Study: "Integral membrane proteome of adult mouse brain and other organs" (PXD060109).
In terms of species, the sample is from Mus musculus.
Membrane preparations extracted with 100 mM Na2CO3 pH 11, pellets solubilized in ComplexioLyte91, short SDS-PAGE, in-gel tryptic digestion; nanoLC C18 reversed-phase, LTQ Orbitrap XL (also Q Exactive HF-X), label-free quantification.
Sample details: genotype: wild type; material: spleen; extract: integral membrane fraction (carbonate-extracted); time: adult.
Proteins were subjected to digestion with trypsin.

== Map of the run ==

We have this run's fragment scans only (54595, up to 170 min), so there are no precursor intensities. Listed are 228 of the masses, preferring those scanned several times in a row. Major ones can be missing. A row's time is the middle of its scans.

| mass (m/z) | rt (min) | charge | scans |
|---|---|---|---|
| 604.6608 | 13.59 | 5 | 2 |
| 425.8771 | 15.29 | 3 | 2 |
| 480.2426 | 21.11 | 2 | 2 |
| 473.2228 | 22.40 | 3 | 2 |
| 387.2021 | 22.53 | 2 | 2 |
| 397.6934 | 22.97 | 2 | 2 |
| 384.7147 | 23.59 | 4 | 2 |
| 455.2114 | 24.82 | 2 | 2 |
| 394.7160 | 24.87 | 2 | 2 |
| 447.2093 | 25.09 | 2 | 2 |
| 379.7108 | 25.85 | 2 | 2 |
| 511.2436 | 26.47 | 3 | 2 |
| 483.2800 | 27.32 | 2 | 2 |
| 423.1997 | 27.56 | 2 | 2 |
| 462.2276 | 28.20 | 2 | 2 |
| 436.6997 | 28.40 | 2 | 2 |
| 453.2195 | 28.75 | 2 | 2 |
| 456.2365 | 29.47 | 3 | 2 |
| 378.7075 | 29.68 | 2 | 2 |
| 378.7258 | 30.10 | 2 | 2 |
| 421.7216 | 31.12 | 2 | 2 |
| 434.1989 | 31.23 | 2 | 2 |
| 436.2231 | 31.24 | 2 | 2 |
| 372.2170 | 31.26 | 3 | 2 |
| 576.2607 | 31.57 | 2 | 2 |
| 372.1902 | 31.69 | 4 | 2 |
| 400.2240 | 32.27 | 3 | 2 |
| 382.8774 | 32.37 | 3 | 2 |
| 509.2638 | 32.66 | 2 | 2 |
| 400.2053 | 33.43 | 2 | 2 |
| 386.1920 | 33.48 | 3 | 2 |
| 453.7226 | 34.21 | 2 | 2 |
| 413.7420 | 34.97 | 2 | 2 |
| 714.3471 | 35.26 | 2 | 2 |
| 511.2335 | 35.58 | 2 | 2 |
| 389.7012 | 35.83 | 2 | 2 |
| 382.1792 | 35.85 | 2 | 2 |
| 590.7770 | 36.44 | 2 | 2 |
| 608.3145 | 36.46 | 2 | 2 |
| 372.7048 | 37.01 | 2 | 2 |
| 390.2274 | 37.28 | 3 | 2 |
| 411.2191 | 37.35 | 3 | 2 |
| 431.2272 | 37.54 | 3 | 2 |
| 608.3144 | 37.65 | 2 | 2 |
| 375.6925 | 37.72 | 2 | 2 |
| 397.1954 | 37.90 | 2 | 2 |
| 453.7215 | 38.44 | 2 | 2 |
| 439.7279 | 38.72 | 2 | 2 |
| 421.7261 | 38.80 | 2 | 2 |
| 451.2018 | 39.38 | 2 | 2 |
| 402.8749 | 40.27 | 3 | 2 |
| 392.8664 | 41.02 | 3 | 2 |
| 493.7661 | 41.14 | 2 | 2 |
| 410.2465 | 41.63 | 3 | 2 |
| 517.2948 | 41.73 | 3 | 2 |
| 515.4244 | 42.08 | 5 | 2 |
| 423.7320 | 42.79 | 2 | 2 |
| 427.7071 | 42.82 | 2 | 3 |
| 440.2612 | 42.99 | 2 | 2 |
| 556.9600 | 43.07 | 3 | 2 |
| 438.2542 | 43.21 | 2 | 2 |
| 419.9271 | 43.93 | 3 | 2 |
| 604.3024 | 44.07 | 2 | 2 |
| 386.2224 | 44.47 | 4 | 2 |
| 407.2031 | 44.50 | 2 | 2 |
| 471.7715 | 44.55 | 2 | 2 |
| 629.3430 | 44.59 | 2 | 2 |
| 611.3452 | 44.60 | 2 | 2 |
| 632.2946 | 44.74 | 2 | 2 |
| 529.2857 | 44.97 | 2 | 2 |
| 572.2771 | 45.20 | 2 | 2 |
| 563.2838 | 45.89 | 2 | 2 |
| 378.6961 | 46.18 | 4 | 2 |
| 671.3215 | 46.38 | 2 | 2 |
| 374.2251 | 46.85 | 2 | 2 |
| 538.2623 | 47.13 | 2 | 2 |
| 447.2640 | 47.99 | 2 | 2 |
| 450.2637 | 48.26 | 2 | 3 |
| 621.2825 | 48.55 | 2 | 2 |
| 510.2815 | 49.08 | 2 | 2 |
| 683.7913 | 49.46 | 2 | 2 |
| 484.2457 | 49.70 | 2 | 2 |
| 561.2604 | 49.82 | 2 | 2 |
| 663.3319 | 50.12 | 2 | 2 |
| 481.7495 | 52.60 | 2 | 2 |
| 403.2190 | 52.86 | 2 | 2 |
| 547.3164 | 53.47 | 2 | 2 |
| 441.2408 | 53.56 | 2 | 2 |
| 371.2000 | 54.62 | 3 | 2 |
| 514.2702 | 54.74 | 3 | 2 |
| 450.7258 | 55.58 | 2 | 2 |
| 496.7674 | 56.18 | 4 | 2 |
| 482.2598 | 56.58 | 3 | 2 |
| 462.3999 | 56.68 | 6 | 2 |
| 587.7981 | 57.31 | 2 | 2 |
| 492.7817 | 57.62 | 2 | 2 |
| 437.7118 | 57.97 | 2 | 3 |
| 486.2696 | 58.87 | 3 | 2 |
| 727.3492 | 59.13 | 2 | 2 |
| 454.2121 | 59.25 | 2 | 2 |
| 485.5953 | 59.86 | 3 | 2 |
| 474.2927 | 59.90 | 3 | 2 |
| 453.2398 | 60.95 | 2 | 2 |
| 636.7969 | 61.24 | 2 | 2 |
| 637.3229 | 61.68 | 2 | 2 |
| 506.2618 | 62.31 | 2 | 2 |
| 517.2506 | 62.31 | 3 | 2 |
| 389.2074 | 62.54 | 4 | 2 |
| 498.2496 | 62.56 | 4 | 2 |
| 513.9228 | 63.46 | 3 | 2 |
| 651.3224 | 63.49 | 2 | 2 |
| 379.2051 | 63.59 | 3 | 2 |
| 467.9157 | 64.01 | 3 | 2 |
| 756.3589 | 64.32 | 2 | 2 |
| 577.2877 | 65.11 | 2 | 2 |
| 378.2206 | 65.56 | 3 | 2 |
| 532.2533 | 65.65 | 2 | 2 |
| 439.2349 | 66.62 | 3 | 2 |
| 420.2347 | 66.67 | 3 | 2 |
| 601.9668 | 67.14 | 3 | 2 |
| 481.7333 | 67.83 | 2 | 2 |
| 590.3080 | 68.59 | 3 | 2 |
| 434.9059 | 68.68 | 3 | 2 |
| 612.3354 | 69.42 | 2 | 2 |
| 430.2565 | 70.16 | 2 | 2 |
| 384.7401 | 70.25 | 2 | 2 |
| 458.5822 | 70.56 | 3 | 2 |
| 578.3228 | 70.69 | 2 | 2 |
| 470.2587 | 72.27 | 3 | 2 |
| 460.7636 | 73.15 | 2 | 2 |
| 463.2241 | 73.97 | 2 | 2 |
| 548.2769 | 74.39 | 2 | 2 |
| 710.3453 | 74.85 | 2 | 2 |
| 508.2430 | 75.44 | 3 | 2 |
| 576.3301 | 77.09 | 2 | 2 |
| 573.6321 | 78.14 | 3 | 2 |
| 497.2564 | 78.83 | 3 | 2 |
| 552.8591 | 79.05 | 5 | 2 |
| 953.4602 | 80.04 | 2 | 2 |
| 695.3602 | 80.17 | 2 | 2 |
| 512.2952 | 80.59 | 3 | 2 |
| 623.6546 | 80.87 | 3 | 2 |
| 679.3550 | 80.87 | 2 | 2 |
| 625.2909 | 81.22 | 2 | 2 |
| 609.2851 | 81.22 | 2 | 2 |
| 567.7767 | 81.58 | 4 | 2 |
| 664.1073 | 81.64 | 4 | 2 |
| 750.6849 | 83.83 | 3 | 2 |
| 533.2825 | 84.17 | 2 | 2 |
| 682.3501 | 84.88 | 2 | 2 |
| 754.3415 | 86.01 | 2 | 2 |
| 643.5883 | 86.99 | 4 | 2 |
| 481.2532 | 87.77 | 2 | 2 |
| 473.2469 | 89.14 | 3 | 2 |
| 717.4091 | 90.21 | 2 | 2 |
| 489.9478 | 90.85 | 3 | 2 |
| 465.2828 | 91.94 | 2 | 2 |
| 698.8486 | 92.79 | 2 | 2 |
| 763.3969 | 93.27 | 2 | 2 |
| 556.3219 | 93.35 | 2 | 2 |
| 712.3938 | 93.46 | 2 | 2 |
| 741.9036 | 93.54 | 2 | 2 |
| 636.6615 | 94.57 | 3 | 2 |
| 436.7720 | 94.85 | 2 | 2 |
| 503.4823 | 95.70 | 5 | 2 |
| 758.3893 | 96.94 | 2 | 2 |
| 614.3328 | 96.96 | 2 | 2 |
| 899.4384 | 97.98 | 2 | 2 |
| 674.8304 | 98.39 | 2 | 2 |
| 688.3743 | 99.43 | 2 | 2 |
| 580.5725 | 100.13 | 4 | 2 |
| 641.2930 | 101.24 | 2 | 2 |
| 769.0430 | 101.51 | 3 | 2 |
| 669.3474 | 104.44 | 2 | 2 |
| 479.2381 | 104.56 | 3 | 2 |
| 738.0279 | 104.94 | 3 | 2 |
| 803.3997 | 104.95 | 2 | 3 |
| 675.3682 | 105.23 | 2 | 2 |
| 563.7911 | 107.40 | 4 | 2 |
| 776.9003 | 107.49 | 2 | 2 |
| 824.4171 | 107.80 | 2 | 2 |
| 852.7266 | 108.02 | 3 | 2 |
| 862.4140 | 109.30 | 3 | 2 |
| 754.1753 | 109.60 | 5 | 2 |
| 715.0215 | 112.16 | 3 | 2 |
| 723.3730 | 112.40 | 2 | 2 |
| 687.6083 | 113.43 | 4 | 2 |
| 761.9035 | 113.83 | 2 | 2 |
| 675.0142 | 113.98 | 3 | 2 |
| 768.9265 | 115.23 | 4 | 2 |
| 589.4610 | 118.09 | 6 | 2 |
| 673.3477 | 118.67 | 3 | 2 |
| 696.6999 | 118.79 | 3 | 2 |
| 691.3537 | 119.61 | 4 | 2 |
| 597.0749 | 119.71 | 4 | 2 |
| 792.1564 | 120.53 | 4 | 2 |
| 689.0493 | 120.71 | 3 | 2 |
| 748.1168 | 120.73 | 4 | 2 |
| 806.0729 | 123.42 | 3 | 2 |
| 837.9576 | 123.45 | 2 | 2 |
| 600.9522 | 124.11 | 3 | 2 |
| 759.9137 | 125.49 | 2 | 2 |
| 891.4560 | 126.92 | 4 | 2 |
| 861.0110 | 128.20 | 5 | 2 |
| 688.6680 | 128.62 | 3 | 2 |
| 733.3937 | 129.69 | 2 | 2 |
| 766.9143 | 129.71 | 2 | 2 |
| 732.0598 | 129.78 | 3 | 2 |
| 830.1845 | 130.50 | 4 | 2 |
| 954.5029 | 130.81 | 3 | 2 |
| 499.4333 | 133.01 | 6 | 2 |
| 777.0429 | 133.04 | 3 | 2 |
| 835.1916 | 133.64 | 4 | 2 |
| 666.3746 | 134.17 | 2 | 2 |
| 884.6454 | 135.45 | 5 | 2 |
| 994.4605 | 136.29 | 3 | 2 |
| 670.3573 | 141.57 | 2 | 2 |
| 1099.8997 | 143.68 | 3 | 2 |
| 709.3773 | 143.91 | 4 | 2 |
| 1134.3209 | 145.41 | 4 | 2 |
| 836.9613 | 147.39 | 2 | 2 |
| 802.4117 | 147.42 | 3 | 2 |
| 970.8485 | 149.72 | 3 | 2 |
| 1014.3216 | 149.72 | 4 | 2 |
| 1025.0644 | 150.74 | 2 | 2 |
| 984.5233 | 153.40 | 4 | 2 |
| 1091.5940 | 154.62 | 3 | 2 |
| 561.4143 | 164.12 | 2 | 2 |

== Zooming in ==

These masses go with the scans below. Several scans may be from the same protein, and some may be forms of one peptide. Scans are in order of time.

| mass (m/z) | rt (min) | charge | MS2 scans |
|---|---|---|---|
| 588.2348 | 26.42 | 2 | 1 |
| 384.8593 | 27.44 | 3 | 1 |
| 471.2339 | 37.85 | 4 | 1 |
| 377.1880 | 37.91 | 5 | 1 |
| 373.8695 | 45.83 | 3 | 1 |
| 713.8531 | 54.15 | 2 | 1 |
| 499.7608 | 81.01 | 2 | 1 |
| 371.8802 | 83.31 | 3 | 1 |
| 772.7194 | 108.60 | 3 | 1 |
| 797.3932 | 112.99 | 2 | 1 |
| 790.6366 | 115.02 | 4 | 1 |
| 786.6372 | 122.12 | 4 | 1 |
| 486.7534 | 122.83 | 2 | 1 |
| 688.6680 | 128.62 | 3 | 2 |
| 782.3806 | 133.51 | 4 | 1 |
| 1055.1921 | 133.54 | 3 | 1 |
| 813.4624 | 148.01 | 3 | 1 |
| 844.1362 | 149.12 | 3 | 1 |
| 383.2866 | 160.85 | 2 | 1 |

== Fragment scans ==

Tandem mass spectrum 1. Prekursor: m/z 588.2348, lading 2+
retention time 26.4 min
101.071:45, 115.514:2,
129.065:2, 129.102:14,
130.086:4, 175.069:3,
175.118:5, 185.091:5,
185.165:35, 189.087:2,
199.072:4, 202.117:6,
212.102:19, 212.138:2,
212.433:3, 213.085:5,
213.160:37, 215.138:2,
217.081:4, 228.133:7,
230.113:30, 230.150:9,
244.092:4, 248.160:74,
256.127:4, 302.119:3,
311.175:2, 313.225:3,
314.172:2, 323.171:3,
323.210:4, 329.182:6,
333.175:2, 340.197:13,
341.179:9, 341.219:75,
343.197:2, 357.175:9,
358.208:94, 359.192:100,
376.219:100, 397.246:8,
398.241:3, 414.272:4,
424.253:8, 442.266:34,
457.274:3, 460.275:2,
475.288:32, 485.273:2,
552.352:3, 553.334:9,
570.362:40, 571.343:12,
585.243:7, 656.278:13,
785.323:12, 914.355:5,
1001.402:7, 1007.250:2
Plausible peptides:
  SSSEEASC[Carbamidomethyl]YR (prob. 0.90)
Protein: Small integral membrane protein 1 (Smim1, P0C8K7)
Peak annotations:
101.071:45 ?, 115.514:2 ?,
129.065:2 ?, 129.102:14 ?,
130.086:4 ?, 175.069:3 b2,
175.118:5 y1, 185.091:5 ?,
185.165:35 ?, 189.087:2 ?,
199.072:4 ?, 202.117:6 ?,
212.102:19 ?, 212.138:2 ?,
212.433:3 ?, 213.085:5 ?,
213.160:37 ?, 215.138:2 ?,
217.081:4 ?, 228.133:7 ?,
230.113:30 ?, 230.150:9 ?,
244.092:4 b3-H2O, 248.160:74 ?,
256.127:4 ?, 302.119:3 ?,
311.175:2 ?, 313.225:3 ?,
314.172:2 ?, 323.171:3 ?,
323.210:4 ?, 329.182:6 ?,
333.175:2 ?, 340.197:13 ?,
341.179:9 ?, 341.219:75 ?,
343.197:2 ?, 357.175:9 ?,
358.208:94 ?, 359.192:100 ?,
376.219:100 ?, 397.246:8 ?,
398.241:3 ?, 414.272:4 ?,
424.253:8 ?, 442.266:34 ?,
457.274:3 ?, 460.275:2 ?,
475.288:32 ?, 485.273:2 ?,
552.352:3 ?, 553.334:9 ?,
570.362:40 ?, 571.343:12 ?,
585.243:7 y4, 656.278:13 y5,
785.323:12 y6, 914.355:5 y7,
1001.402:7 y8, 1007.250:2 ?

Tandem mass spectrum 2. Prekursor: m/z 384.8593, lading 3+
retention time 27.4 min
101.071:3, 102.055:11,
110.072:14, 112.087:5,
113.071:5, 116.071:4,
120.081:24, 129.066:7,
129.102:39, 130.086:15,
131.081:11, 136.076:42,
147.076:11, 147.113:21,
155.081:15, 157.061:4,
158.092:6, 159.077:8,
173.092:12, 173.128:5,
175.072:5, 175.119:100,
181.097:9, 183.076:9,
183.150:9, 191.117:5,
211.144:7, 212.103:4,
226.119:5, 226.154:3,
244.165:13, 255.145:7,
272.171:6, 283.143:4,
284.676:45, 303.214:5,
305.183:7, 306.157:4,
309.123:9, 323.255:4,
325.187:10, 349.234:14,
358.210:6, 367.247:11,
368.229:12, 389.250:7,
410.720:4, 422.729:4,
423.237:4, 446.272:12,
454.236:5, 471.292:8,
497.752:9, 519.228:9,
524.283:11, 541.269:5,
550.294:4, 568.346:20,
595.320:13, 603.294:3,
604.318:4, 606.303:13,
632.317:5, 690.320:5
Plausible peptides:
  ASSSFRPN[Deamidated]GTK (prob. 0.85)
Protein: Napsin-A (Napsa, O09043)
Peak annotations:
101.071:3 ?, 102.055:11 ?,
110.072:14 ?, 112.087:5 immonium R-NH3,
113.071:5 ?, 116.071:4 y2-NH3^2+,
120.081:24 immonium F, 129.066:7 ?,
129.102:39 y1-H2O, 130.086:15 y1-NH3,
131.081:11 a2, 136.076:42 ?,
147.076:11 ?, 147.113:21 y1,
155.081:15 ?, 157.061:4 ?,
158.092:6 ?, 159.077:8 b2,
173.092:12 ?, 173.128:5 ?,
175.072:5 ?, 175.119:100 ?,
181.097:9 ?, 183.076:9 ?,
183.150:9 ?, 191.117:5 ?,
211.144:7 ?, 212.103:4 ?,
226.119:5 ?, 226.154:3 ?,
244.165:13 ?, 255.145:7 ?,
272.171:6 ?, 283.143:4 ?,
284.676:45 ?, 303.214:5 ?,
305.183:7 y3, 306.157:4 ?,
309.123:9 ?, 323.255:4 ?,
325.187:10 ?, 349.234:14 ?,
358.210:6 ?, 367.247:11 ?,
368.229:12 ?, 389.250:7 ?,
410.720:4 y7^2+, 422.729:4 ?,
423.237:4 ?, 446.272:12 ?,
454.236:5 y8^2+, 471.292:8 ?,
497.752:9 y9^2+, 519.228:9 ?,
524.283:11 ?, 541.269:5 y10^2+,
550.294:4 ?, 568.346:20 ?,
595.320:13 ?, 603.294:3 ?,
604.318:4 ?, 606.303:13 ?,
632.317:5 ?, 690.320:5 ?

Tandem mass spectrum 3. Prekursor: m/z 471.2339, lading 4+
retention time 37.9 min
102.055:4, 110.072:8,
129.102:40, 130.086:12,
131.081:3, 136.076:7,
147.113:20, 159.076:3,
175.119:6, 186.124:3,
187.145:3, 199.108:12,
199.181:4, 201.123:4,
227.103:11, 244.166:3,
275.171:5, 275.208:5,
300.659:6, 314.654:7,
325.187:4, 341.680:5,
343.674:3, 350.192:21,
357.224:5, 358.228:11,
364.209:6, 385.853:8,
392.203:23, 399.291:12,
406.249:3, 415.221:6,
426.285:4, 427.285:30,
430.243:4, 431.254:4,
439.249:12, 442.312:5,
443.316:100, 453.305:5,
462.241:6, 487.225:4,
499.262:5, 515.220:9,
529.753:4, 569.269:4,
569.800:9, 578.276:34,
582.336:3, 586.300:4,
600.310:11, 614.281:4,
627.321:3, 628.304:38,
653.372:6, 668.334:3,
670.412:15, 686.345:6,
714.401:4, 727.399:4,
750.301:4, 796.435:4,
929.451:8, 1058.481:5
Plausible peptides:
  IDRNEVPEEQEHMKK (prob. 0.99)
Protein: 1-acyl-sn-glycerol-3-phosphate acyltransferase epsilon (Agpat5, Q9D1E8)
Peak annotations:
102.055:4 immonium E, 110.072:8 immonium H,
129.102:40 y1-H2O, 130.086:12 y1-NH3,
131.081:3 ?, 136.076:7 ?,
147.113:20 y1, 159.076:3 ?,
175.119:6 ?, 186.124:3 ?,
187.145:3 ?, 199.108:12 ?,
199.181:4 ?, 201.123:4 a2,
227.103:11 ?, 244.166:3 ?,
275.171:5 ?, 275.208:5 y2,
300.659:6 ?, 314.654:7 b5^2+,
325.187:4 ?, 341.680:5 ?,
343.674:3 ?, 350.192:21 ?,
357.224:5 a3, 358.228:11 ?,
364.209:6 ?, 385.853:8 y9^3+,
392.203:23 ?, 399.291:12 ?,
406.249:3 y3, 415.221:6 ?,
426.285:4 ?, 427.285:30 ?,
430.243:4 ?, 431.254:4 ?,
439.249:12 ?, 442.312:5 ?,
443.316:100 ?, 453.305:5 ?,
462.241:6 ?, 487.225:4 ?,
499.262:5 b4, 515.220:9 internal DRNE,
529.753:4 y8^2+, 569.269:4 y9-H2O^2+,
569.800:9 ?, 578.276:34 y9^2+,
582.336:3 ?, 586.300:4 ?,
600.310:11 a5, 614.281:4 ?,
627.321:3 ?, 628.304:38 b5,
653.372:6 ?, 668.334:3 ?,
670.412:15 ?, 686.345:6 ?,
714.401:4 ?, 727.399:4 ?,
750.301:4 internal PEEQEH, 796.435:4 ?,
929.451:8 y7, 1058.481:5 ?

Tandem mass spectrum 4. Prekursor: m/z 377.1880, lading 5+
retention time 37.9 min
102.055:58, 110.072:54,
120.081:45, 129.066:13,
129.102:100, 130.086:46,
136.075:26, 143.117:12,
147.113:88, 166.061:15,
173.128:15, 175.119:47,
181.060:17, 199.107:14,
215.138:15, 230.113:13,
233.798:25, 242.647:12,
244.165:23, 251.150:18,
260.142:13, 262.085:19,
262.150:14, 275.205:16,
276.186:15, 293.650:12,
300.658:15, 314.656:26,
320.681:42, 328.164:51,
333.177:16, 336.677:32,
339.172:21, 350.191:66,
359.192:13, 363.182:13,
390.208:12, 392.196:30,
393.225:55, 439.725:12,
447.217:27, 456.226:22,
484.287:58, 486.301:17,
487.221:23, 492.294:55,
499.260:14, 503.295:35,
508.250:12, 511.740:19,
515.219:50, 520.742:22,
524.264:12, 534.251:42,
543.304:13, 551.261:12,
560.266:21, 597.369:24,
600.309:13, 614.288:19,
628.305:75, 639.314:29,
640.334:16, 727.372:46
The same neutral mass as scan 3, at another charge and at about the same time. Recurring here: scan 3's b4, b5, b5^2+, y1 and y2.
Plausible peptides:
  IDRNEVPEEQEHMKK (prob. 0.99)
Protein: 1-acyl-sn-glycerol-3-phosphate acyltransferase epsilon (Agpat5, Q9D1E8)
Peak annotations:
102.055:58 immonium E, 110.072:54 immonium H,
120.081:45 ?, 129.066:13 ?,
129.102:100 y1-H2O, 130.086:46 y1-NH3,
136.075:26 ?, 143.117:12 ?,
147.113:88 y1, 166.061:15 ?,
173.128:15 ?, 175.119:47 ?,
181.060:17 ?, 199.107:14 ?,
215.138:15 ?, 230.113:13 ?,
233.798:25 ?, 242.647:12 ?,
244.165:23 ?, 251.150:18 ?,
260.142:13 ?, 262.085:19 ?,
262.150:14 ?, 275.205:16 y2,
276.186:15 ?, 293.650:12 ?,
300.658:15 ?, 314.656:26 b5^2+,
320.681:42 ?, 328.164:51 y5-NH3^2+,
333.177:16 ?, 336.677:32 y5^2+,
339.172:21 ?, 350.191:66 ?,
359.192:13 ?, 363.182:13 ?,
390.208:12 ?, 392.196:30 y6-NH3^2+,
393.225:55 ?, 439.725:12 ?,
447.217:27 ?, 456.226:22 y7-H2O^2+,
484.287:58 ?, 486.301:17 ?,
487.221:23 ?, 492.294:55 ?,
499.260:14 b4, 503.295:35 ?,
508.250:12 ?, 511.740:19 ?,
515.219:50 internal DRNE, 520.742:22 y8-H2O^2+,
524.264:12 ?, 534.251:42 ?,
543.304:13 y4, 551.261:12 ?,
560.266:21 ?, 597.369:24 ?,
600.309:13 a5, 614.288:19 ?,
628.305:75 b5, 639.314:29 ?,
640.334:16 ?, 727.372:46 b6

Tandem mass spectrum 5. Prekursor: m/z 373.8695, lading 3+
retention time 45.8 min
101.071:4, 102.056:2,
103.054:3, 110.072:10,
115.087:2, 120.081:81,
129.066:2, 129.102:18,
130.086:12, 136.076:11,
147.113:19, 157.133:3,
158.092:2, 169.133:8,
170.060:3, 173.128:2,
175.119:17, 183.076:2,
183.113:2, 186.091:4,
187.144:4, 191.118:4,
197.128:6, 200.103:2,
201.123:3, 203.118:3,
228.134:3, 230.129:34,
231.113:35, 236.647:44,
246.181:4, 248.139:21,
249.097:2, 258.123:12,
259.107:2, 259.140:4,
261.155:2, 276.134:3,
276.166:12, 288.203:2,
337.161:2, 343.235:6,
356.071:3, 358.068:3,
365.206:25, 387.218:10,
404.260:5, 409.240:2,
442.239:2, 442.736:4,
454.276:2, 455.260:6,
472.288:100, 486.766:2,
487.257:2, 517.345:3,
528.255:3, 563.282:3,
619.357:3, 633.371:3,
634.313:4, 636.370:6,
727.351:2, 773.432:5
Plausible peptides:
  FAQHGGIYVK (prob. 0.90)
Protein: 1-acyl-sn-glycerol-3-phosphate acyltransferase epsilon (Agpat5, Q9D1E8)
Peak annotations:
101.071:4 immonium Q, 102.056:2 ?,
103.054:3 ?, 110.072:10 immonium H,
115.087:2 ?, 120.081:81 immonium F,
129.066:2 ?, 129.102:18 y1-H2O,
130.086:12 y1-NH3, 136.076:11 immonium Y,
147.113:19 y1, 157.133:3 ?,
158.092:2 ?, 169.133:8 ?,
170.060:3 ?, 173.128:2 ?,
175.119:17 ?, 183.076:2 ?,
183.113:2 ?, 186.091:4 ?,
187.144:4 ?, 191.118:4 a2,
197.128:6 ?, 200.103:2 ?,
201.123:3 ?, 203.118:3 ?,
228.134:3 internal GGI, 230.129:34 ?,
231.113:35 ?, 236.647:44 ?,
246.181:4 y2, 248.139:21 ?,
249.097:2 ?, 258.123:12 ?,
259.107:2 ?, 259.140:4 ?,
261.155:2 ?, 276.134:3 ?,
276.166:12 ?, 288.203:2 ?,
337.161:2 internal AQH, 343.235:6 ?,
356.071:3 ?, 358.068:3 ?,
365.206:25 ?, 387.218:10 y7^2+,
404.260:5 ?, 409.240:2 y3,
442.239:2 ?, 442.736:4 y8-NH3^2+,
454.276:2 ?, 455.260:6 ?,
472.288:100 ?, 486.766:2 y9^2+,
487.257:2 ?, 517.345:3 ?,
528.255:3 ?, 563.282:3 ?,
619.357:3 ?, 633.371:3 ?,
634.313:4 ?, 636.370:6 y6,
727.351:2 ?, 773.432:5 y7

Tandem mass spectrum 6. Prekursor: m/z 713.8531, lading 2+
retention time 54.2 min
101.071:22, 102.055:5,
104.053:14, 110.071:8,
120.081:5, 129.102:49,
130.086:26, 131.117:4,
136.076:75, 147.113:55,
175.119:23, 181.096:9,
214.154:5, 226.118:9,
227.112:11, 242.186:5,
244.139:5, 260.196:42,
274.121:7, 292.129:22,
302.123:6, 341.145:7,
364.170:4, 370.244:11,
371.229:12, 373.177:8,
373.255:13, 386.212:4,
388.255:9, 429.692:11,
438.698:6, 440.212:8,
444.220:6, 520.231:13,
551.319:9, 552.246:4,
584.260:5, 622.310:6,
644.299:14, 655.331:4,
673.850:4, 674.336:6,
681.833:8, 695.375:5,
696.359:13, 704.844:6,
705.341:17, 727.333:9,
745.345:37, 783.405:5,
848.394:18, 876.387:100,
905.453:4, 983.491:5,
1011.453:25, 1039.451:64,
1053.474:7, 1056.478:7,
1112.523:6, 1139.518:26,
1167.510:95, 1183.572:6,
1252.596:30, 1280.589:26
Plausible peptides:
  SRAEAETMYQIK (prob. 0.99)
Protein: Keratin, type II cytoskeletal 8 (Krt8, P11679) (or a close relative)
Peak annotations:
101.071:22 immonium Q, 102.055:5 immonium E,
104.053:14 immonium M, 110.071:8 ?,
120.081:5 ?, 129.102:49 y1-H2O,
130.086:26 y1-NH3, 131.117:4 ?,
136.076:75 immonium Y, 147.113:55 y1,
175.119:23 ?, 181.096:9 ?,
214.154:5 ?, 226.118:9 ?,
227.112:11 b2-NH3, 242.186:5 y2-H2O,
244.139:5 b2, 260.196:42 y2,
274.121:7 ?, 292.129:22 internal YQ,
302.123:6 ?, 341.145:7 ?,
364.170:4 b7-H2O^2+, 370.244:11 y3-H2O,
371.229:12 y3-NH3, 373.177:8 b7^2+,
373.255:13 ?, 386.212:4 ?,
388.255:9 y3, 429.692:11 b8-H2O^2+,
438.698:6 b8^2+, 440.212:8 ?,
444.220:6 b4, 520.231:13 b9^2+,
551.319:9 y4, 552.246:4 ?,
584.260:5 b10^2+, 622.310:6 ?,
644.299:14 b6, 655.331:4 ?,
673.850:4 ?, 674.336:6 ?,
681.833:8 ?, 695.375:5 ?,
696.359:13 ?, 704.844:6 precursor-H2O^2+,
705.341:17 precursor-NH3^2+, 727.333:9 b7-H2O,
745.345:37 b7, 783.405:5 y6,
848.394:18 a8, 876.387:100 b8,
905.453:4 ?, 983.491:5 y8,
1011.453:25 a9, 1039.451:64 b9,
1053.474:7 ?, 1056.478:7 ?,
1112.523:6 y9, 1139.518:26 a10,
1167.510:95 b10, 1183.572:6 y10,
1252.596:30 a11, 1280.589:26 b11

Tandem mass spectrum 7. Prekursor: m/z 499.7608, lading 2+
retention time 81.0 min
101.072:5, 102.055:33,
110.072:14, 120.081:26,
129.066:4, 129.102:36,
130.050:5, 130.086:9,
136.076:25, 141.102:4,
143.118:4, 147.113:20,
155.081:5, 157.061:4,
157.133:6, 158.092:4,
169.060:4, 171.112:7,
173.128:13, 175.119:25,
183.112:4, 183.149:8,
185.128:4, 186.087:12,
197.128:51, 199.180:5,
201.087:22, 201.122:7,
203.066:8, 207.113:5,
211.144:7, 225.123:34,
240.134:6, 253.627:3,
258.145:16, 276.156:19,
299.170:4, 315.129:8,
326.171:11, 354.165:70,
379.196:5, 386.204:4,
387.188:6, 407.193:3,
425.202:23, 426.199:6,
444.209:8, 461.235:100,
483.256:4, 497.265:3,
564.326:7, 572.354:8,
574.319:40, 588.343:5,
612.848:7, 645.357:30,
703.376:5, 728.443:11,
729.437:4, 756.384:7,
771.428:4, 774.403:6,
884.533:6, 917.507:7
Plausible peptides:
  [Gln->pyro-Glu]-QLEALGQEK (prob. 0.99)
Protein: Keratin, type II cytoskeletal 8 (Krt8, P11679) (or a close relative)
Peak annotations:
101.072:5 immonium Q, 102.055:33 immonium E,
110.072:14 ?, 120.081:26 ?,
129.066:4 ?, 129.102:36 y1-H2O,
130.050:5 ?, 130.086:9 y1-NH3,
136.076:25 ?, 141.102:4 ?,
143.118:4 internal LG-CO, 147.113:20 y1,
155.081:5 ?, 157.061:4 ?,
157.133:6 internal AL-CO, 158.092:4 internal GQ-CO,
169.060:4 ?, 171.112:7 internal LG,
173.128:13 ?, 175.119:25 ?,
183.112:4 ?, 183.149:8 ?,
185.128:4 internal AL, 186.087:12 internal GQ,
197.128:51 a2, 199.180:5 ?,
201.087:22 internal EA, 201.122:7 ?,
203.066:8 ?, 207.113:5 b2-H2O,
211.144:7 ?, 225.123:34 b2,
240.134:6 ?, 253.627:3 ?,
258.145:16 y2-H2O, 276.156:19 y2,
299.170:4 internal LGQ, 315.129:8 internal GQE,
326.171:11 a3, 354.165:70 b3,
379.196:5 ?, 386.204:4 y3-H2O,
387.188:6 y3-NH3, 407.193:3 b4-H2O,
425.202:23 b4, 426.199:6 ?,
444.209:8 y4-NH3, 461.235:100 y4,
483.256:4 ?, 497.265:3 ?,
564.326:7 ?, 572.354:8 ?,
574.319:40 y5, 588.343:5 ?,
612.848:7 ?, 645.357:30 y6,
703.376:5 ?, 728.443:11 ?,
729.437:4 ?, 756.384:7 y7-H2O,
771.428:4 ?, 774.403:6 y7,
884.533:6 ?, 917.507:7 ?

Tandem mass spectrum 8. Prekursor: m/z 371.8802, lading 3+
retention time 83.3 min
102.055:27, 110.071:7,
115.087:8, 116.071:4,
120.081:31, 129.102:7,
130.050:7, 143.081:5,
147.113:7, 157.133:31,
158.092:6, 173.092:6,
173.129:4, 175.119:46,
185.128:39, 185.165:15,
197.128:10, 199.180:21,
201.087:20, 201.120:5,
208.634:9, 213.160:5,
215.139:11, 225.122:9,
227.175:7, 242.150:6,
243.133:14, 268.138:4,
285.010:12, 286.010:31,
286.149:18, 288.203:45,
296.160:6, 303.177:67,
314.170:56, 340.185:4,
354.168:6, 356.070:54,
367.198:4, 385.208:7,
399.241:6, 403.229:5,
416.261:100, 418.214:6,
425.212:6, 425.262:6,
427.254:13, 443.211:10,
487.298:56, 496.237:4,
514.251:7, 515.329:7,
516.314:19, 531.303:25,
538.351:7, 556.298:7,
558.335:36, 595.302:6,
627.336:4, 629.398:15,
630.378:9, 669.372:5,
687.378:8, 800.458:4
Plausible peptides:
  LAELEAALQR (prob. 0.99)
Protein: Keratin, type II cytoskeletal 8 (Krt8, P11679) (or a close relative)
Peak annotations:
102.055:27 immonium E, 110.071:7 ?,
115.087:8 internal AA-CO, 116.071:4 ?,
120.081:31 ?, 129.102:7 ?,
130.050:7 ?, 143.081:5 internal AA,
147.113:7 ?, 157.133:31 a2,
158.092:6 y1-NH3, 173.092:6 internal AE-CO,
173.129:4 ?, 175.119:46 y1,
185.128:39 b2, 185.165:15 ?,
197.128:10 ?, 199.180:21 ?,
201.087:20 internal AE, 201.120:5 ?,
208.634:9 y3^2+, 213.160:5 ?,
215.139:11 internal EL-CO, 225.122:9 internal EL-H2O,
227.175:7 ?, 242.150:6 internal LQ,
243.133:14 internal EL, 268.138:4 ?,
285.010:12 ?, 286.010:31 ?,
286.149:18 y2-NH3, 288.203:45 ?,
296.160:6 b3-H2O, 303.177:67 y2,
314.170:56 b3, 340.185:4 ?,
354.168:6 ?, 356.070:54 ?,
367.198:4 ?, 385.208:7 internal LEAA,
399.241:6 ?, 403.229:5 ?,
416.261:100 y3, 418.214:6 ?,
425.212:6 ?, 425.262:6 ?,
427.254:13 b4, 443.211:10 internal AELE,
487.298:56 y4, 496.237:4 ?,
514.251:7 ?, 515.329:7 ?,
516.314:19 ?, 531.303:25 ?,
538.351:7 ?, 556.298:7 b5,
558.335:36 y5, 595.302:6 ?,
627.336:4 b6, 629.398:15 ?,
630.378:9 ?, 669.372:5 y6-H2O,
687.378:8 y6, 800.458:4 y7

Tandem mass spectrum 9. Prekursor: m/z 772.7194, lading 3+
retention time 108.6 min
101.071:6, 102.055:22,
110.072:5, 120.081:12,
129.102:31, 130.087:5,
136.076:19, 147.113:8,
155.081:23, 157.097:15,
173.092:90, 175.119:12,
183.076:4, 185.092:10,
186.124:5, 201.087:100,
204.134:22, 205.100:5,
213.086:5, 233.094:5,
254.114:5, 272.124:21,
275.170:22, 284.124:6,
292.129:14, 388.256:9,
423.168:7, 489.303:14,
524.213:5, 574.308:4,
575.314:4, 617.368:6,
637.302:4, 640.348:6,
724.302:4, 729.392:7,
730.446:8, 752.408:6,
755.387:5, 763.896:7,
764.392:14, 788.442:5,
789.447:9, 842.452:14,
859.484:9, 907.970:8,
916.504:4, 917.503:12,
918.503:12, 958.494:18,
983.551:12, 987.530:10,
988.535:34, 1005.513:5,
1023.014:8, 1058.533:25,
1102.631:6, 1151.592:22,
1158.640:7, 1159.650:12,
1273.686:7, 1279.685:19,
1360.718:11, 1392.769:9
Plausible peptides:
  AEAETMYQIKYEELQTLAGK (prob. 0.99)
Protein: Keratin, type II cytoskeletal 8 (Krt8, P11679) (or a close relative)
Peak annotations:
101.071:6 immonium Q, 102.055:22 immonium E,
110.072:5 ?, 120.081:12 ?,
129.102:31 y1-H2O, 130.087:5 y1-NH3,
136.076:19 immonium Y, 147.113:8 y1,
155.081:23 ?, 157.097:15 ?,
173.092:90 a2, 175.119:12 ?,
183.076:4 b2-H2O, 185.092:10 ?,
186.124:5 y2-H2O, 201.087:100 b2,
204.134:22 y2, 205.100:5 internal TM-CO,
213.086:5 ?, 233.094:5 internal TM,
254.114:5 b3-H2O, 272.124:21 b3,
275.170:22 y3, 284.124:6 ?,
292.129:14 internal YQ, 388.256:9 y4,
423.168:7 internal MYQ, 489.303:14 y5,
524.213:5 internal TMYQ, 574.308:4 ?,
575.314:4 ?, 617.368:6 ?,
637.302:4 ?, 640.348:6 y11^2+,
724.302:4 ?, 729.392:7 ?,
730.446:8 y7, 752.408:6 y13-NH3^2+,
755.387:5 ?, 763.896:7 ?,
764.392:14 ?, 788.442:5 ?,
789.447:9 ?, 842.452:14 y14^2+,
859.484:9 y8, 907.970:8 y15^2+,
916.504:4 ?, 917.503:12 ?,
918.503:12 ?, 958.494:18 y16^2+,
983.551:12 ?, 987.530:10 ?,
988.535:34 y9, 1005.513:5 ?,
1023.014:8 y17^2+, 1058.533:25 y18^2+,
1102.631:6 ?, 1151.592:22 y10,
1158.640:7 ?, 1159.650:12 ?,
1273.686:7 ?, 1279.685:19 y11,
1360.718:11 ?, 1392.769:9 y12
Likely interfering peptide: SPSNGLAQTLNWVR (2+, m/z 771.90): 175.119 [y1], 185.092 [b2], 574.308 [y4], 788.442 [y6], 916.504 [y7], 987.530 [y8]

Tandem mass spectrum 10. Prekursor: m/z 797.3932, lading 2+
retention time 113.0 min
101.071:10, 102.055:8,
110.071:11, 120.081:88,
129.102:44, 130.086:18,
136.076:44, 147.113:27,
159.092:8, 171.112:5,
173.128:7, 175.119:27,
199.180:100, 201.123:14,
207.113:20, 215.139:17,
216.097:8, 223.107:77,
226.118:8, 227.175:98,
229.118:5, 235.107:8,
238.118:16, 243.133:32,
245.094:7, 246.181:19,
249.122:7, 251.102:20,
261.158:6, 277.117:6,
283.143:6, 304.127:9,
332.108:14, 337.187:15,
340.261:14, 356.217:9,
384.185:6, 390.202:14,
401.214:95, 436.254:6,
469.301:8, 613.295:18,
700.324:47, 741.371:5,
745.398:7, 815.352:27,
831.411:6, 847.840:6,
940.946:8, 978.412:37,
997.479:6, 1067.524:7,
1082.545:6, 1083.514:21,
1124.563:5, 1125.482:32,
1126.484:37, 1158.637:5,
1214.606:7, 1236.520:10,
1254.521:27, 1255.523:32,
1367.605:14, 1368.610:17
Plausible peptides:
  LLIEFYDSPDPER (prob. 0.99)
Protein: 1-acyl-sn-glycerol-3-phosphate acyltransferase epsilon (Agpat5, Q9D1E8)
Peak annotations:
101.071:10 ?, 102.055:8 immonium E,
110.071:11 ?, 120.081:88 immonium F,
129.102:44 ?, 130.086:18 ?,
136.076:44 immonium Y, 147.113:27 ?,
159.092:8 ?, 171.112:5 ?,
173.128:7 ?, 175.119:27 y1,
199.180:100 a2, 201.123:14 ?,
207.113:20 ?, 215.139:17 internal IE-CO,
216.097:8 ?, 223.107:77 ?,
226.118:8 ?, 227.175:98 b2,
229.118:5 ?, 235.107:8 ?,
238.118:16 ?, 243.133:32 internal IE,
245.094:7 ?, 246.181:19 ?,
249.122:7 internal EF-CO, 251.102:20 ?,
261.158:6 ?, 277.117:6 internal EF,
283.143:6 ?, 304.127:9 ?,
332.108:14 ?, 337.187:15 ?,
340.261:14 b3, 356.217:9 internal LIE,
384.185:6 y3-NH3, 390.202:14 internal IEF,
401.214:95 y3, 436.254:6 ?,
469.301:8 b4, 613.295:18 y5,
700.324:47 y6, 741.371:5 ?,
745.398:7 ?, 815.352:27 y7,
831.411:6 ?, 847.840:6 ?,
940.946:8 ?, 978.412:37 y8,
997.479:6 ?, 1067.524:7 ?,
1082.545:6 ?, 1083.514:21 ?,
1124.563:5 ?, 1125.482:32 y9,
1126.484:37 y9 M+1, 1158.637:5 ?,
1214.606:7 ?, 1236.520:10 y10-H2O,
1254.521:27 y10, 1255.523:32 y10 M+1,
1367.605:14 y11, 1368.610:17 y11 M+1

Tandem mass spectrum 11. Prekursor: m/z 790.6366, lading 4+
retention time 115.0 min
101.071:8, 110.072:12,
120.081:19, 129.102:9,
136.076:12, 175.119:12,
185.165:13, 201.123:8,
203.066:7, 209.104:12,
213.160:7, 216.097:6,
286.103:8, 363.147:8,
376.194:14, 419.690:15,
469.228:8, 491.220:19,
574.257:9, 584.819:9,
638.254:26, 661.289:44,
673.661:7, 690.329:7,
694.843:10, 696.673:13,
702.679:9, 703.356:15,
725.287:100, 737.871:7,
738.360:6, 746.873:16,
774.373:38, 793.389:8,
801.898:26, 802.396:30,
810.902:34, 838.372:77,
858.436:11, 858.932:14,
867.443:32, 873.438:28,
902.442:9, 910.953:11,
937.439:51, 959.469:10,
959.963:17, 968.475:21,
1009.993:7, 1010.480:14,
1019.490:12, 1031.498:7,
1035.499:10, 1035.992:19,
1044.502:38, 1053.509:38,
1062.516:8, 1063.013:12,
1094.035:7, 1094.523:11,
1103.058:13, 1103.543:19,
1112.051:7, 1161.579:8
Plausible peptides:
  QIHEEEIRELQSQISDTSVVLSM[Oxidation]DNSR (prob. 0.99)
Protein: Keratin, type II cytoskeletal 8 (Krt8, P11679) (or a close relative)
Peak annotations:
101.071:8 a1, 110.072:12 immonium H,
120.081:19 ?, 129.102:9 ?,
136.076:12 ?, 175.119:12 y1,
185.165:13 internal VL-CO, 201.123:8 internal IS,
203.066:7 internal SD, 209.104:12 ?,
213.160:7 internal VL, 216.097:6 internal QS,
286.103:8 ?, 363.147:8 y6^2+,
376.194:14 y3, 419.690:15 y7^2+,
469.228:8 y8^2+, 491.220:19 y4,
574.257:9 y5-CH4SO, 584.819:9 ?,
638.254:26 y5, 661.289:44 y6-CH4SO,
673.661:7 ?, 690.329:7 ?,
694.843:10 b11-NH3^2+, 696.673:13 ?,
702.679:9 ?, 703.356:15 b11^2+,
725.287:100 y6, 737.871:7 b12-H2O^2+,
738.360:6 b12-NH3^2+, 746.873:16 b12^2+,
774.373:38 y7-CH4SO, 793.389:8 ?,
801.898:26 b13-H2O^2+, 802.396:30 b13-NH3^2+,
810.902:34 b13^2+, 838.372:77 y7,
858.436:11 b14-H2O^2+, 858.932:14 b14-NH3^2+,
867.443:32 b14^2+, 873.438:28 y8-CH4SO,
902.442:9 b15-NH3^2+, 910.953:11 b15^2+,
937.439:51 y8, 959.469:10 b16-H2O^2+,
959.963:17 b16-NH3^2+, 968.475:21 b16^2+,
1009.993:7 b17-H2O^2+, 1010.480:14 b17-NH3^2+,
1019.490:12 y9-NH3, 1031.498:7 ?,
1035.499:10 ?, 1035.992:19 ?,
1044.502:38 ?, 1053.509:38 b18-H2O^2+,
1062.516:8 b18^2+, 1063.013:12 y19^2+,
1094.035:7 ?, 1094.523:11 ?,
1103.058:13 ?, 1103.543:19 b19-NH3^2+,
1112.051:7 b19^2+, 1161.579:8 b20^2+

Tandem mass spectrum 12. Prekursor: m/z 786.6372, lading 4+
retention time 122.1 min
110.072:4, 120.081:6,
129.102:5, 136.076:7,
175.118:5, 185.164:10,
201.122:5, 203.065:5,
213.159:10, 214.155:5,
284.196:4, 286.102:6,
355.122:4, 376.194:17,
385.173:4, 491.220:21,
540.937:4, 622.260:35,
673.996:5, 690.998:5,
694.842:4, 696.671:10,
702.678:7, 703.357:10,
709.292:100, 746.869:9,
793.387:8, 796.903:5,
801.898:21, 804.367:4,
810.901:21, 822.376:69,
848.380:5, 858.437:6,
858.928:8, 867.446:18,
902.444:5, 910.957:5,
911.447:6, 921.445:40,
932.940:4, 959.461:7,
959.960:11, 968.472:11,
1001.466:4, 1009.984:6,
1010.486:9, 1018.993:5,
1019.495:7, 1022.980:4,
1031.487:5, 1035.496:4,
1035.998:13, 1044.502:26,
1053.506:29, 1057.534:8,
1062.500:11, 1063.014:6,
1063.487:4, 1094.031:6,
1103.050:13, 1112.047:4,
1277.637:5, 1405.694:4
Against scan 11, the neutral mass is about 16.00 Da lighter. The peaks in common include scan 11's b14^2+, b15^2+, b16^2+, b18^2+, b19^2+, y1, y3 and y4. Shifted by that mass: that scan's y5 to 622.260, y6 to 709.292, y7 to 822.376, y8 to 921.445.
Plausible peptides:
  QIHEEEIRELQSQISDTSVVLSMDNSR (prob. 0.99)
Protein: Keratin, type II cytoskeletal 8 (Krt8, P11679) (or a close relative)
Peak annotations:
110.072:4 immonium H, 120.081:6 ?,
129.102:5 ?, 136.076:7 ?,
175.118:5 y1, 185.164:10 internal VL-CO,
201.122:5 internal IS, 203.065:5 internal SD,
213.159:10 internal VL, 214.155:5 a2,
284.196:4 ?, 286.102:6 ?,
355.122:4 ?, 376.194:17 y3,
385.173:4 ?, 491.220:21 y4,
540.937:4 b13^3+, 622.260:35 y5,
673.996:5 ?, 690.998:5 ?,
694.842:4 b11-NH3^2+, 696.671:10 ?,
702.678:7 ?, 703.357:10 b11^2+,
709.292:100 y6, 746.869:9 b12^2+,
793.387:8 ?, 796.903:5 ?,
801.898:21 b13-H2O^2+, 804.367:4 y7-H2O,
810.901:21 b13^2+, 822.376:69 y7,
848.380:5 ?, 858.437:6 b14-H2O^2+,
858.928:8 b14-NH3^2+, 867.446:18 b14^2+,
902.444:5 b15-NH3^2+, 910.957:5 b15^2+,
911.447:6 ?, 921.445:40 y8,
932.940:4 ?, 959.461:7 b16-H2O^2+,
959.960:11 b16-NH3^2+, 968.472:11 b16^2+,
1001.466:4 ?, 1009.984:6 b17-H2O^2+,
1010.486:9 b17-NH3^2+, 1018.993:5 b17^2+,
1019.495:7 b17^2+ M+1, 1022.980:4 ?,
1031.487:5 ?, 1035.496:4 ?,
1035.998:13 ?, 1044.502:26 ?,
1053.506:29 b18-H2O^2+, 1057.534:8 ?,
1062.500:11 b18^2+, 1063.014:6 ?,
1063.487:4 ?, 1094.031:6 ?,
1103.050:13 b19-H2O^2+, 1112.047:4 b19^2+,
1277.637:5 b10, 1405.694:4 b11

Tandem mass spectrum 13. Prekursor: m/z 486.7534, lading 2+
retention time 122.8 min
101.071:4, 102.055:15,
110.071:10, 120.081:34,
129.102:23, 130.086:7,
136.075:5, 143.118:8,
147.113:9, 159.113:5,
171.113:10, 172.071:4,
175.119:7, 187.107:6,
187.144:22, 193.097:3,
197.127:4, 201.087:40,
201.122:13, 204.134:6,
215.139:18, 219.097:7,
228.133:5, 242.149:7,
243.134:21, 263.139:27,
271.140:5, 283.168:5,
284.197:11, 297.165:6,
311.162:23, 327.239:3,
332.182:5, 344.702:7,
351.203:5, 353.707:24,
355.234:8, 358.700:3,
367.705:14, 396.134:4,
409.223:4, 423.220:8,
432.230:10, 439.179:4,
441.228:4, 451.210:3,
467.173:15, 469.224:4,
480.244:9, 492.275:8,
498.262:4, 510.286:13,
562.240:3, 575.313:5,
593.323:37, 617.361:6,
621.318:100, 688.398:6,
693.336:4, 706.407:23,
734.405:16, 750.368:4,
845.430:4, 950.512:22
Plausible peptides: unassigned

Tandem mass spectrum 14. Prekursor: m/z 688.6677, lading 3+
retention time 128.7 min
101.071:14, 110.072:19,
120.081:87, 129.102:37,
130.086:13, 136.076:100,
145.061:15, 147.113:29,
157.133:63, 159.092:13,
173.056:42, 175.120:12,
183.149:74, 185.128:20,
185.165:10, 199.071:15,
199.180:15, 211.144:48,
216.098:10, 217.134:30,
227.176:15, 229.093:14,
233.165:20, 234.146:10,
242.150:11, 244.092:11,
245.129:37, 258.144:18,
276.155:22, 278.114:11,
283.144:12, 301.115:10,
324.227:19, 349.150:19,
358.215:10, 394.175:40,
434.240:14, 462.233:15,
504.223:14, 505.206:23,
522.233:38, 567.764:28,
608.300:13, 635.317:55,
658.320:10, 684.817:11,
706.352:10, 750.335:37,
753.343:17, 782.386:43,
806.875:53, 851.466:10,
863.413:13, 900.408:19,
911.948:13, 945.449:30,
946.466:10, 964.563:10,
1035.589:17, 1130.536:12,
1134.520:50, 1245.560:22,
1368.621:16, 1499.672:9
Plausible peptides:
  AIGGYPFLN[Deamidated]GQYFIQC[Carbamidomethyl]SK (prob. 0.98)
Protein: Napsin-A (Napsa, O09043)
Peak annotations:
101.071:14 immonium Q, 110.072:19 ?,
120.081:87 immonium F, 129.102:37 y1-H2O,
130.086:13 y1-NH3, 136.076:100 immonium Y,
145.061:15 internal N[Deamidated]G-CO, 147.113:29 y1,
157.133:63 a2, 159.092:13 ?,
173.056:42 internal N[Deamidated]G, 175.120:12 ?,
183.149:74 ?, 185.128:20 b2,
185.165:10 ?, 199.071:15 ?,
199.180:15 ?, 211.144:48 ?,
216.098:10 ?, 217.134:30 internal PF-CO,
227.176:15 ?, 229.093:14 ?,
233.165:20 ?, 234.146:10 y2,
242.150:11 b3, 244.092:11 ?,
245.129:37 internal PF, 258.144:18 ?,
276.155:22 ?, 278.114:11 internal GGY,
283.144:12 ?, 301.115:10 internal N[Deamidated]GQ,
324.227:19 ?, 349.150:19 internal GQY,
358.215:10 internal PFL, 394.175:40 y3,
434.240:14 a5, 462.233:15 b5,
504.223:14 y4-H2O, 505.206:23 y4-NH3,
522.233:38 y4, 567.764:28 ?,
608.300:13 ?, 635.317:55 y5,
658.320:10 internal PFLN[Deamidated]GQ, 684.817:11 ?,
706.352:10 b7, 750.335:37 ?,
753.343:17 ?, 782.386:43 y6,
806.875:53 ?, 851.466:10 ?,
863.413:13 ?, 900.408:19 ?,
911.948:13 ?, 945.449:30 y7,
946.466:10 ?, 964.563:10 ?,
1035.589:17 ?, 1130.536:12 y9,
1134.520:50 ?, 1245.560:22 y10,
1368.621:16 ?, 1499.672:9 ?

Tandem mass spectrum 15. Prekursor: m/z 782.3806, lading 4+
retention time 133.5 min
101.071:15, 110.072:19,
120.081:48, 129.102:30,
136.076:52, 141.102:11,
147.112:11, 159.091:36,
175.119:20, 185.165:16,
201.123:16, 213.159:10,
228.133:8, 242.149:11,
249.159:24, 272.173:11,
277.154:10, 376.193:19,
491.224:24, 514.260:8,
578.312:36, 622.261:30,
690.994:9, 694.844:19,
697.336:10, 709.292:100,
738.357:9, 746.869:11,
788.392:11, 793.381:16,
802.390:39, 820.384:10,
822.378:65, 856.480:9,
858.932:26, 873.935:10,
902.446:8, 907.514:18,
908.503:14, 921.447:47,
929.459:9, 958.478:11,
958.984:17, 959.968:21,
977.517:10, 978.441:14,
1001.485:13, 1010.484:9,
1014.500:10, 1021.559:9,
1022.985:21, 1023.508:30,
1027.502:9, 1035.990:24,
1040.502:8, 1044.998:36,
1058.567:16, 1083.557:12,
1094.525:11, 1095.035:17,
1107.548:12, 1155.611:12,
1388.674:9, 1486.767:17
Relative to scan 12, this peptide measures about 17.03 Da lighter. The peaks in common include scan 12's y1, y3, y5, y6, y7 and y8. Moved by the same mass, divided by the ion's charge: that scan's b11 to 1388.674, b11^2+ to 694.844, b12^2+ to 738.357, b13^2+ to 802.390, b14^2+ to 858.932.
Plausible peptides:
  [Gln->pyro-Glu]-QIHEEEIRELQSQISDTSVVLSMDNSR (prob. 0.99)
Protein: Keratin, type II cytoskeletal 8 (Krt8, P11679) (or a close relative)
Peak annotations:
101.071:15 immonium Q, 110.072:19 immonium H,
120.081:48 ?, 129.102:30 ?,
136.076:52 ?, 141.102:11 ?,
147.112:11 ?, 159.091:36 ?,
175.119:20 y1, 185.165:16 internal VL-CO,
201.123:16 internal IS, 213.159:10 internal VL,
228.133:8 ?, 242.149:11 internal LQ,
249.159:24 ?, 272.173:11 ?,
277.154:10 ?, 376.193:19 y3,
491.224:24 b4, 514.260:8 ?,
578.312:36 ?, 622.261:30 y5,
690.994:9 ?, 694.844:19 b11^2+,
697.336:10 ?, 709.292:100 y6,
738.357:9 b12^2+, 746.869:11 ?,
788.392:11 ?, 793.381:16 b13-H2O^2+,
802.390:39 b13^2+, 820.384:10 ?,
822.378:65 y7, 856.480:9 ?,
858.932:26 b14^2+, 873.935:10 ?,
902.446:8 b15^2+, 907.514:18 ?,
908.503:14 ?, 921.447:47 y8,
929.459:9 ?, 958.478:11 ?,
958.984:17 ?, 959.968:21 b16^2+,
977.517:10 ?, 978.441:14 ?,
1001.485:13 ?, 1010.484:9 b17^2+,
1014.500:10 ?, 1021.559:9 ?,
1022.985:21 ?, 1023.508:30 ?,
1027.502:9 ?, 1035.990:24 ?,
1040.502:8 ?, 1044.998:36 b18-H2O^2+,
1058.567:16 ?, 1083.557:12 ?,
1094.525:11 b19-H2O^2+, 1095.035:17 b19-H2O^2+ M+1,
1107.548:12 y10, 1155.611:12 ?,
1388.674:9 b11, 1486.767:17 ?

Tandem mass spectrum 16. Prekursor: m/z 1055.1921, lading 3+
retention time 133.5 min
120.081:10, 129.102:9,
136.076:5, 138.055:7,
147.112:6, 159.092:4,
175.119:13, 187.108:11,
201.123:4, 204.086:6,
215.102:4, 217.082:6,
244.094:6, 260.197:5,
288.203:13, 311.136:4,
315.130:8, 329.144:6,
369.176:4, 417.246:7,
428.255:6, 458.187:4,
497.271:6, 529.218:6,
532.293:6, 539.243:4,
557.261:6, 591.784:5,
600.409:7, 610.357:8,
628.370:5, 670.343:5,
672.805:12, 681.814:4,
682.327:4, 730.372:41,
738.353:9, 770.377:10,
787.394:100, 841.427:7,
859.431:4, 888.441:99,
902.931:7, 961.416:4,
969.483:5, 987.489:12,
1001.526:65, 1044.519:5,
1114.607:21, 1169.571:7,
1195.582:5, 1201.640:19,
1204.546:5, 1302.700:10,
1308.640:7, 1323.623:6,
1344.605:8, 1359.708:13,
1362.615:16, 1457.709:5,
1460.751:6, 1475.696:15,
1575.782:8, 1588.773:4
Plausible peptides:
  VGTGLSLC[Carbamidomethyl]AQGC[Carbamidomethyl]SAILDTGTSLITGPSEEIR (prob. 0.99)
Protein: Napsin-A (Napsa, O09043)
Peak annotations:
120.081:10 ?, 129.102:9 a2,
136.076:5 ?, 138.055:7 ?,
147.112:6 ?, 159.092:4 ?,
175.119:13 y1, 187.108:11 ?,
201.123:4 internal LS, 204.086:6 ?,
215.102:4 ?, 217.082:6 internal DT,
244.094:6 ?, 260.197:5 ?,
288.203:13 y2, 311.136:4 ?,
315.130:8 ?, 329.144:6 ?,
369.176:4 ?, 417.246:7 y3,
428.255:6 b5, 458.187:4 ?,
497.271:6 b6-H2O, 529.218:6 ?,
532.293:6 ?, 539.243:4 ?,
557.261:6 ?, 591.784:5 ?,
600.409:7 ?, 610.357:8 b7-H2O,
628.370:5 b7, 670.343:5 ?,
672.805:12 ?, 681.814:4 ?,
682.327:4 ?, 730.372:41 y6,
738.353:9 ?, 770.377:10 ?,
787.394:100 y7, 841.427:7 b9-H2O,
859.431:4 b9, 888.441:99 y8,
902.931:7 ?, 961.416:4 ?,
969.483:5 b10-H2O, 987.489:12 b10,
1001.526:65 y9, 1044.519:5 b11,
1114.607:21 y10, 1169.571:7 ?,
1195.582:5 ?, 1201.640:19 y11,
1204.546:5 b12, 1302.700:10 y12,
1308.640:7 ?, 1323.623:6 ?,
1344.605:8 b14-H2O, 1359.708:13 y13,
1362.615:16 b14, 1457.709:5 ?,
1460.751:6 y14, 1475.696:15 b15,
1575.782:8 y15, 1588.773:4 b16

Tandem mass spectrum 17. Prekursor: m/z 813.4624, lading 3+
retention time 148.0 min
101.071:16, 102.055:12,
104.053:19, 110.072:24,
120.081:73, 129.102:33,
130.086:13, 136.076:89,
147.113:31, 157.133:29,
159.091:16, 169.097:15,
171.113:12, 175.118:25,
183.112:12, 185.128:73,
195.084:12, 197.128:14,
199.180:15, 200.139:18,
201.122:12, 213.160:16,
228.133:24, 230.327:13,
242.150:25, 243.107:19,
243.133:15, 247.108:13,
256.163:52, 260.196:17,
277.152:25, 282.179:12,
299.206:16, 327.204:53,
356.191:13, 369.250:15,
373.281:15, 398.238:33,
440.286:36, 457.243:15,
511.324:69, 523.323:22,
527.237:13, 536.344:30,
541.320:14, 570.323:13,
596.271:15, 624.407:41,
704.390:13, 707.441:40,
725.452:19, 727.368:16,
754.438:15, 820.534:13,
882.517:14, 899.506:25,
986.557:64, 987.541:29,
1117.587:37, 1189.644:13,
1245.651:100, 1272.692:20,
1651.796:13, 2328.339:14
Plausible peptides:
  LAAALAITLQNIGAMSSYLYIIK (prob. 0.99)
Protein: Sodium-coupled neutral amino acid transporter 3 (Slc38a3, Q9DCP2)
Peak annotations:
101.071:16 immonium Q, 102.055:12 ?,
104.053:19 immonium M, 110.072:24 ?,
120.081:73 ?, 129.102:33 y1-H2O,
130.086:13 y1-NH3, 136.076:89 immonium Y,
147.113:31 y1, 157.133:29 a2,
159.091:16 ?, 169.097:15 ?,
171.113:12 internal IG, 175.118:25 ?,
183.112:12 ?, 185.128:73 b2,
195.084:12 ?, 197.128:14 ?,
199.180:15 ?, 200.139:18 internal NI-CO,
201.122:12 ?, 213.160:16 ?,
228.133:24 internal NI, 230.327:13 ?,
242.150:25 internal LQ, 243.107:19 internal QN,
243.133:15 ?, 247.108:13 ?,
256.163:52 b3, 260.196:17 y2,
277.152:25 internal YL, 282.179:12 ?,
299.206:16 a4, 327.204:53 b4,
356.191:13 internal LQN, 369.250:15 internal ALAI,
373.281:15 y3, 398.238:33 y6-NH3^2+,
440.286:36 b5, 457.243:15 internal TLQN,
511.324:69 b6, 523.323:22 ?,
527.237:13 ?, 536.344:30 y4,
541.320:14 ?, 570.323:13 ?,
596.271:15 ?, 624.407:41 b7,
704.390:13 ?, 707.441:40 b8-H2O,
725.452:19 b8, 727.368:16 ?,
754.438:15 ?, 820.534:13 b9-H2O,
882.517:14 ?, 899.506:25 y7,
986.557:64 y8, 987.541:29 ?,
1117.587:37 y9, 1189.644:13 ?,
1245.651:100 y11, 1272.692:20 ?,
1651.796:13 ?, 2328.339:14 ?

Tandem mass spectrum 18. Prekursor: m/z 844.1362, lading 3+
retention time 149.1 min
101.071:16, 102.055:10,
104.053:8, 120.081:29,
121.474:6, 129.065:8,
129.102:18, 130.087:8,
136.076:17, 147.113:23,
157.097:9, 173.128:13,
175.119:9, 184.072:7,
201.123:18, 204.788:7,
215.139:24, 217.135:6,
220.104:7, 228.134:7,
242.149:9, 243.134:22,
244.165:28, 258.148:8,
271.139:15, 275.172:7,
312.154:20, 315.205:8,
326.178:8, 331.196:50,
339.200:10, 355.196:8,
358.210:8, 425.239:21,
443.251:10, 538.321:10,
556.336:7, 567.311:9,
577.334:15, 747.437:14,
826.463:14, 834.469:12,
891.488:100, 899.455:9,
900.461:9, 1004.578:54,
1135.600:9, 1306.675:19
Plausible peptides:
  EISLLNGVSLVVGNMIGSGIFVSPK (prob. 0.99)
Protein: Y+L amino acid transporter 2 (Slc7a6, Q8BGK6)
Peak annotations:
101.071:16 ?, 102.055:10 a1,
104.053:8 immonium M, 120.081:29 immonium F,
121.474:6 ?, 129.065:8 ?,
129.102:18 y1-H2O, 130.087:8 y1-NH3,
136.076:17 ?, 147.113:23 y1,
157.097:9 y3-H2O^2+, 173.128:13 internal IS-CO,
175.119:9 ?, 184.072:7 ?,
201.123:18 internal IS, 204.788:7 ?,
215.139:24 a2, 217.135:6 ?,
220.104:7 ?, 228.134:7 internal LN,
242.149:9 ?, 243.134:22 b2,
244.165:28 y2, 258.148:8 ?,
271.139:15 internal NGV, 275.172:7 ?,
312.154:20 b3-H2O, 315.205:8 ?,
326.178:8 ?, 331.196:50 y3,
339.200:10 ?, 355.196:8 ?,
358.210:8 ?, 425.239:21 b4-H2O,
443.251:10 b4, 538.321:10 b5-H2O,
556.336:7 b5, 567.311:9 ?,
577.334:15 y5, 747.437:14 y7,
826.463:14 b8, 834.469:12 y8,
891.488:100 y9, 899.455:9 ?,
900.461:9 ?, 1004.578:54 y10,
1135.600:9 y11, 1306.675:19 y13

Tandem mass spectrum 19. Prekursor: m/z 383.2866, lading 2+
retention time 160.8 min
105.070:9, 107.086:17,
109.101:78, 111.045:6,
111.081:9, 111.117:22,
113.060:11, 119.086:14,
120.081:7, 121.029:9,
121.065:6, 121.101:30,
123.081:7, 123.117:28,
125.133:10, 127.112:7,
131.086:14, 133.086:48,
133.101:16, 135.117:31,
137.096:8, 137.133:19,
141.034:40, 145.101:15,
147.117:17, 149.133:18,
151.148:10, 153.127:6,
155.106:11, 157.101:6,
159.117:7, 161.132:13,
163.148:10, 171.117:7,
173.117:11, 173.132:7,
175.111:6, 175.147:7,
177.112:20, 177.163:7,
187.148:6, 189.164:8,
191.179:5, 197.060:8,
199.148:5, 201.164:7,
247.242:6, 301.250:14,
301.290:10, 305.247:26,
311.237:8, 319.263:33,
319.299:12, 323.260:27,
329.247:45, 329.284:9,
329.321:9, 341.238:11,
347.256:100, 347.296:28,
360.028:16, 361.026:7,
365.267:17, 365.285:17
Plausible peptides: no peptide assigned

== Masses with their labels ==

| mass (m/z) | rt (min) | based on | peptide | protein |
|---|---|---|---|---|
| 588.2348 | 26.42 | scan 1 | SSSEEASC[Carbamidomethyl]YR | Smim1 |
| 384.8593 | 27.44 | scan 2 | ASSSFRPN[Deamidated]GTK | Napsa |
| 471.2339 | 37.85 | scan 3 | IDRNEVPEEQEHMKK | Agpat5 |
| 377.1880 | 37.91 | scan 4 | IDRNEVPEEQEHMKK | Agpat5 |
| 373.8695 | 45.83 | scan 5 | FAQHGGIYVK | Agpat5 |
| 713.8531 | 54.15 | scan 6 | SRAEAETMYQIK | Krt8 (or a close relative) |
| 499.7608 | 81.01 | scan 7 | [Gln->pyro-Glu]-QLEALGQEK | Krt8 (or a close relative) |
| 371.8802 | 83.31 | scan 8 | LAELEAALQR | Krt8 (or a close relative) |
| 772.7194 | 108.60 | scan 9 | AEAETMYQIKYEELQTLAGK | Krt8 (or a close relative) |
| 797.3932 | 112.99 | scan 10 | LLIEFYDSPDPER | Agpat5 |
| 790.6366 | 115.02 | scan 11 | QIHEEEIRELQSQISDTSVVLSM[Oxidation]DNSR | Krt8 (or a close relative) |
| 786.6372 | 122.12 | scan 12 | QIHEEEIRELQSQISDTSVVLSMDNSR | Krt8 (or a close relative) |
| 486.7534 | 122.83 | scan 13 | not assigned | - |
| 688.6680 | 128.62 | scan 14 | AIGGYPFLN[Deamidated]GQYFIQC[Carbamidomethyl]SK | Napsa |
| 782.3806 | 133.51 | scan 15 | [Gln->pyro-Glu]-QIHEEEIRELQSQISDTSVVLSMDNSR | Krt8 (or a close relative) |
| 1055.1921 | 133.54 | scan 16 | VGTGLSLC[Carbamidomethyl]AQGC[Carbamidomethyl]SAILDTGTSLITGPSEEIR | Napsa |
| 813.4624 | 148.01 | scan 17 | LAAALAITLQNIGAMSSYLYIIK | Slc38a3 |
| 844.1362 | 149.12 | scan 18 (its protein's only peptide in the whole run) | EISLLNGVSLVVGNMIGSGIFVSPK | Slc7a6 (rests on one peptide) |
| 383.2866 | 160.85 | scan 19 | not assigned | - |

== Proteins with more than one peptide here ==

- Scans 2, 14 and 16: 3 peptides of Napsin-A (Napsa, O09043). These scans cover residues 121-131, 262-292 and 297-314 of its 419 residues.
- Scans 3, 4, 5 and 10: 3 peptides of 1-acyl-sn-glycerol-3-phosphate acyltransferase epsilon (Agpat5, Q9D1E8). These scans cover residues 133-142, 266-280 and 292-304 of its 365 residues.
- Scans 6, 7, 8, 9, 11, 12 and 15: 5 peptides of Keratin, type II cytoskeletal 8 (Krt8, P11679). These scans cover residues 156-164, 232-258, 280-301 and 359-368 of its 490 residues.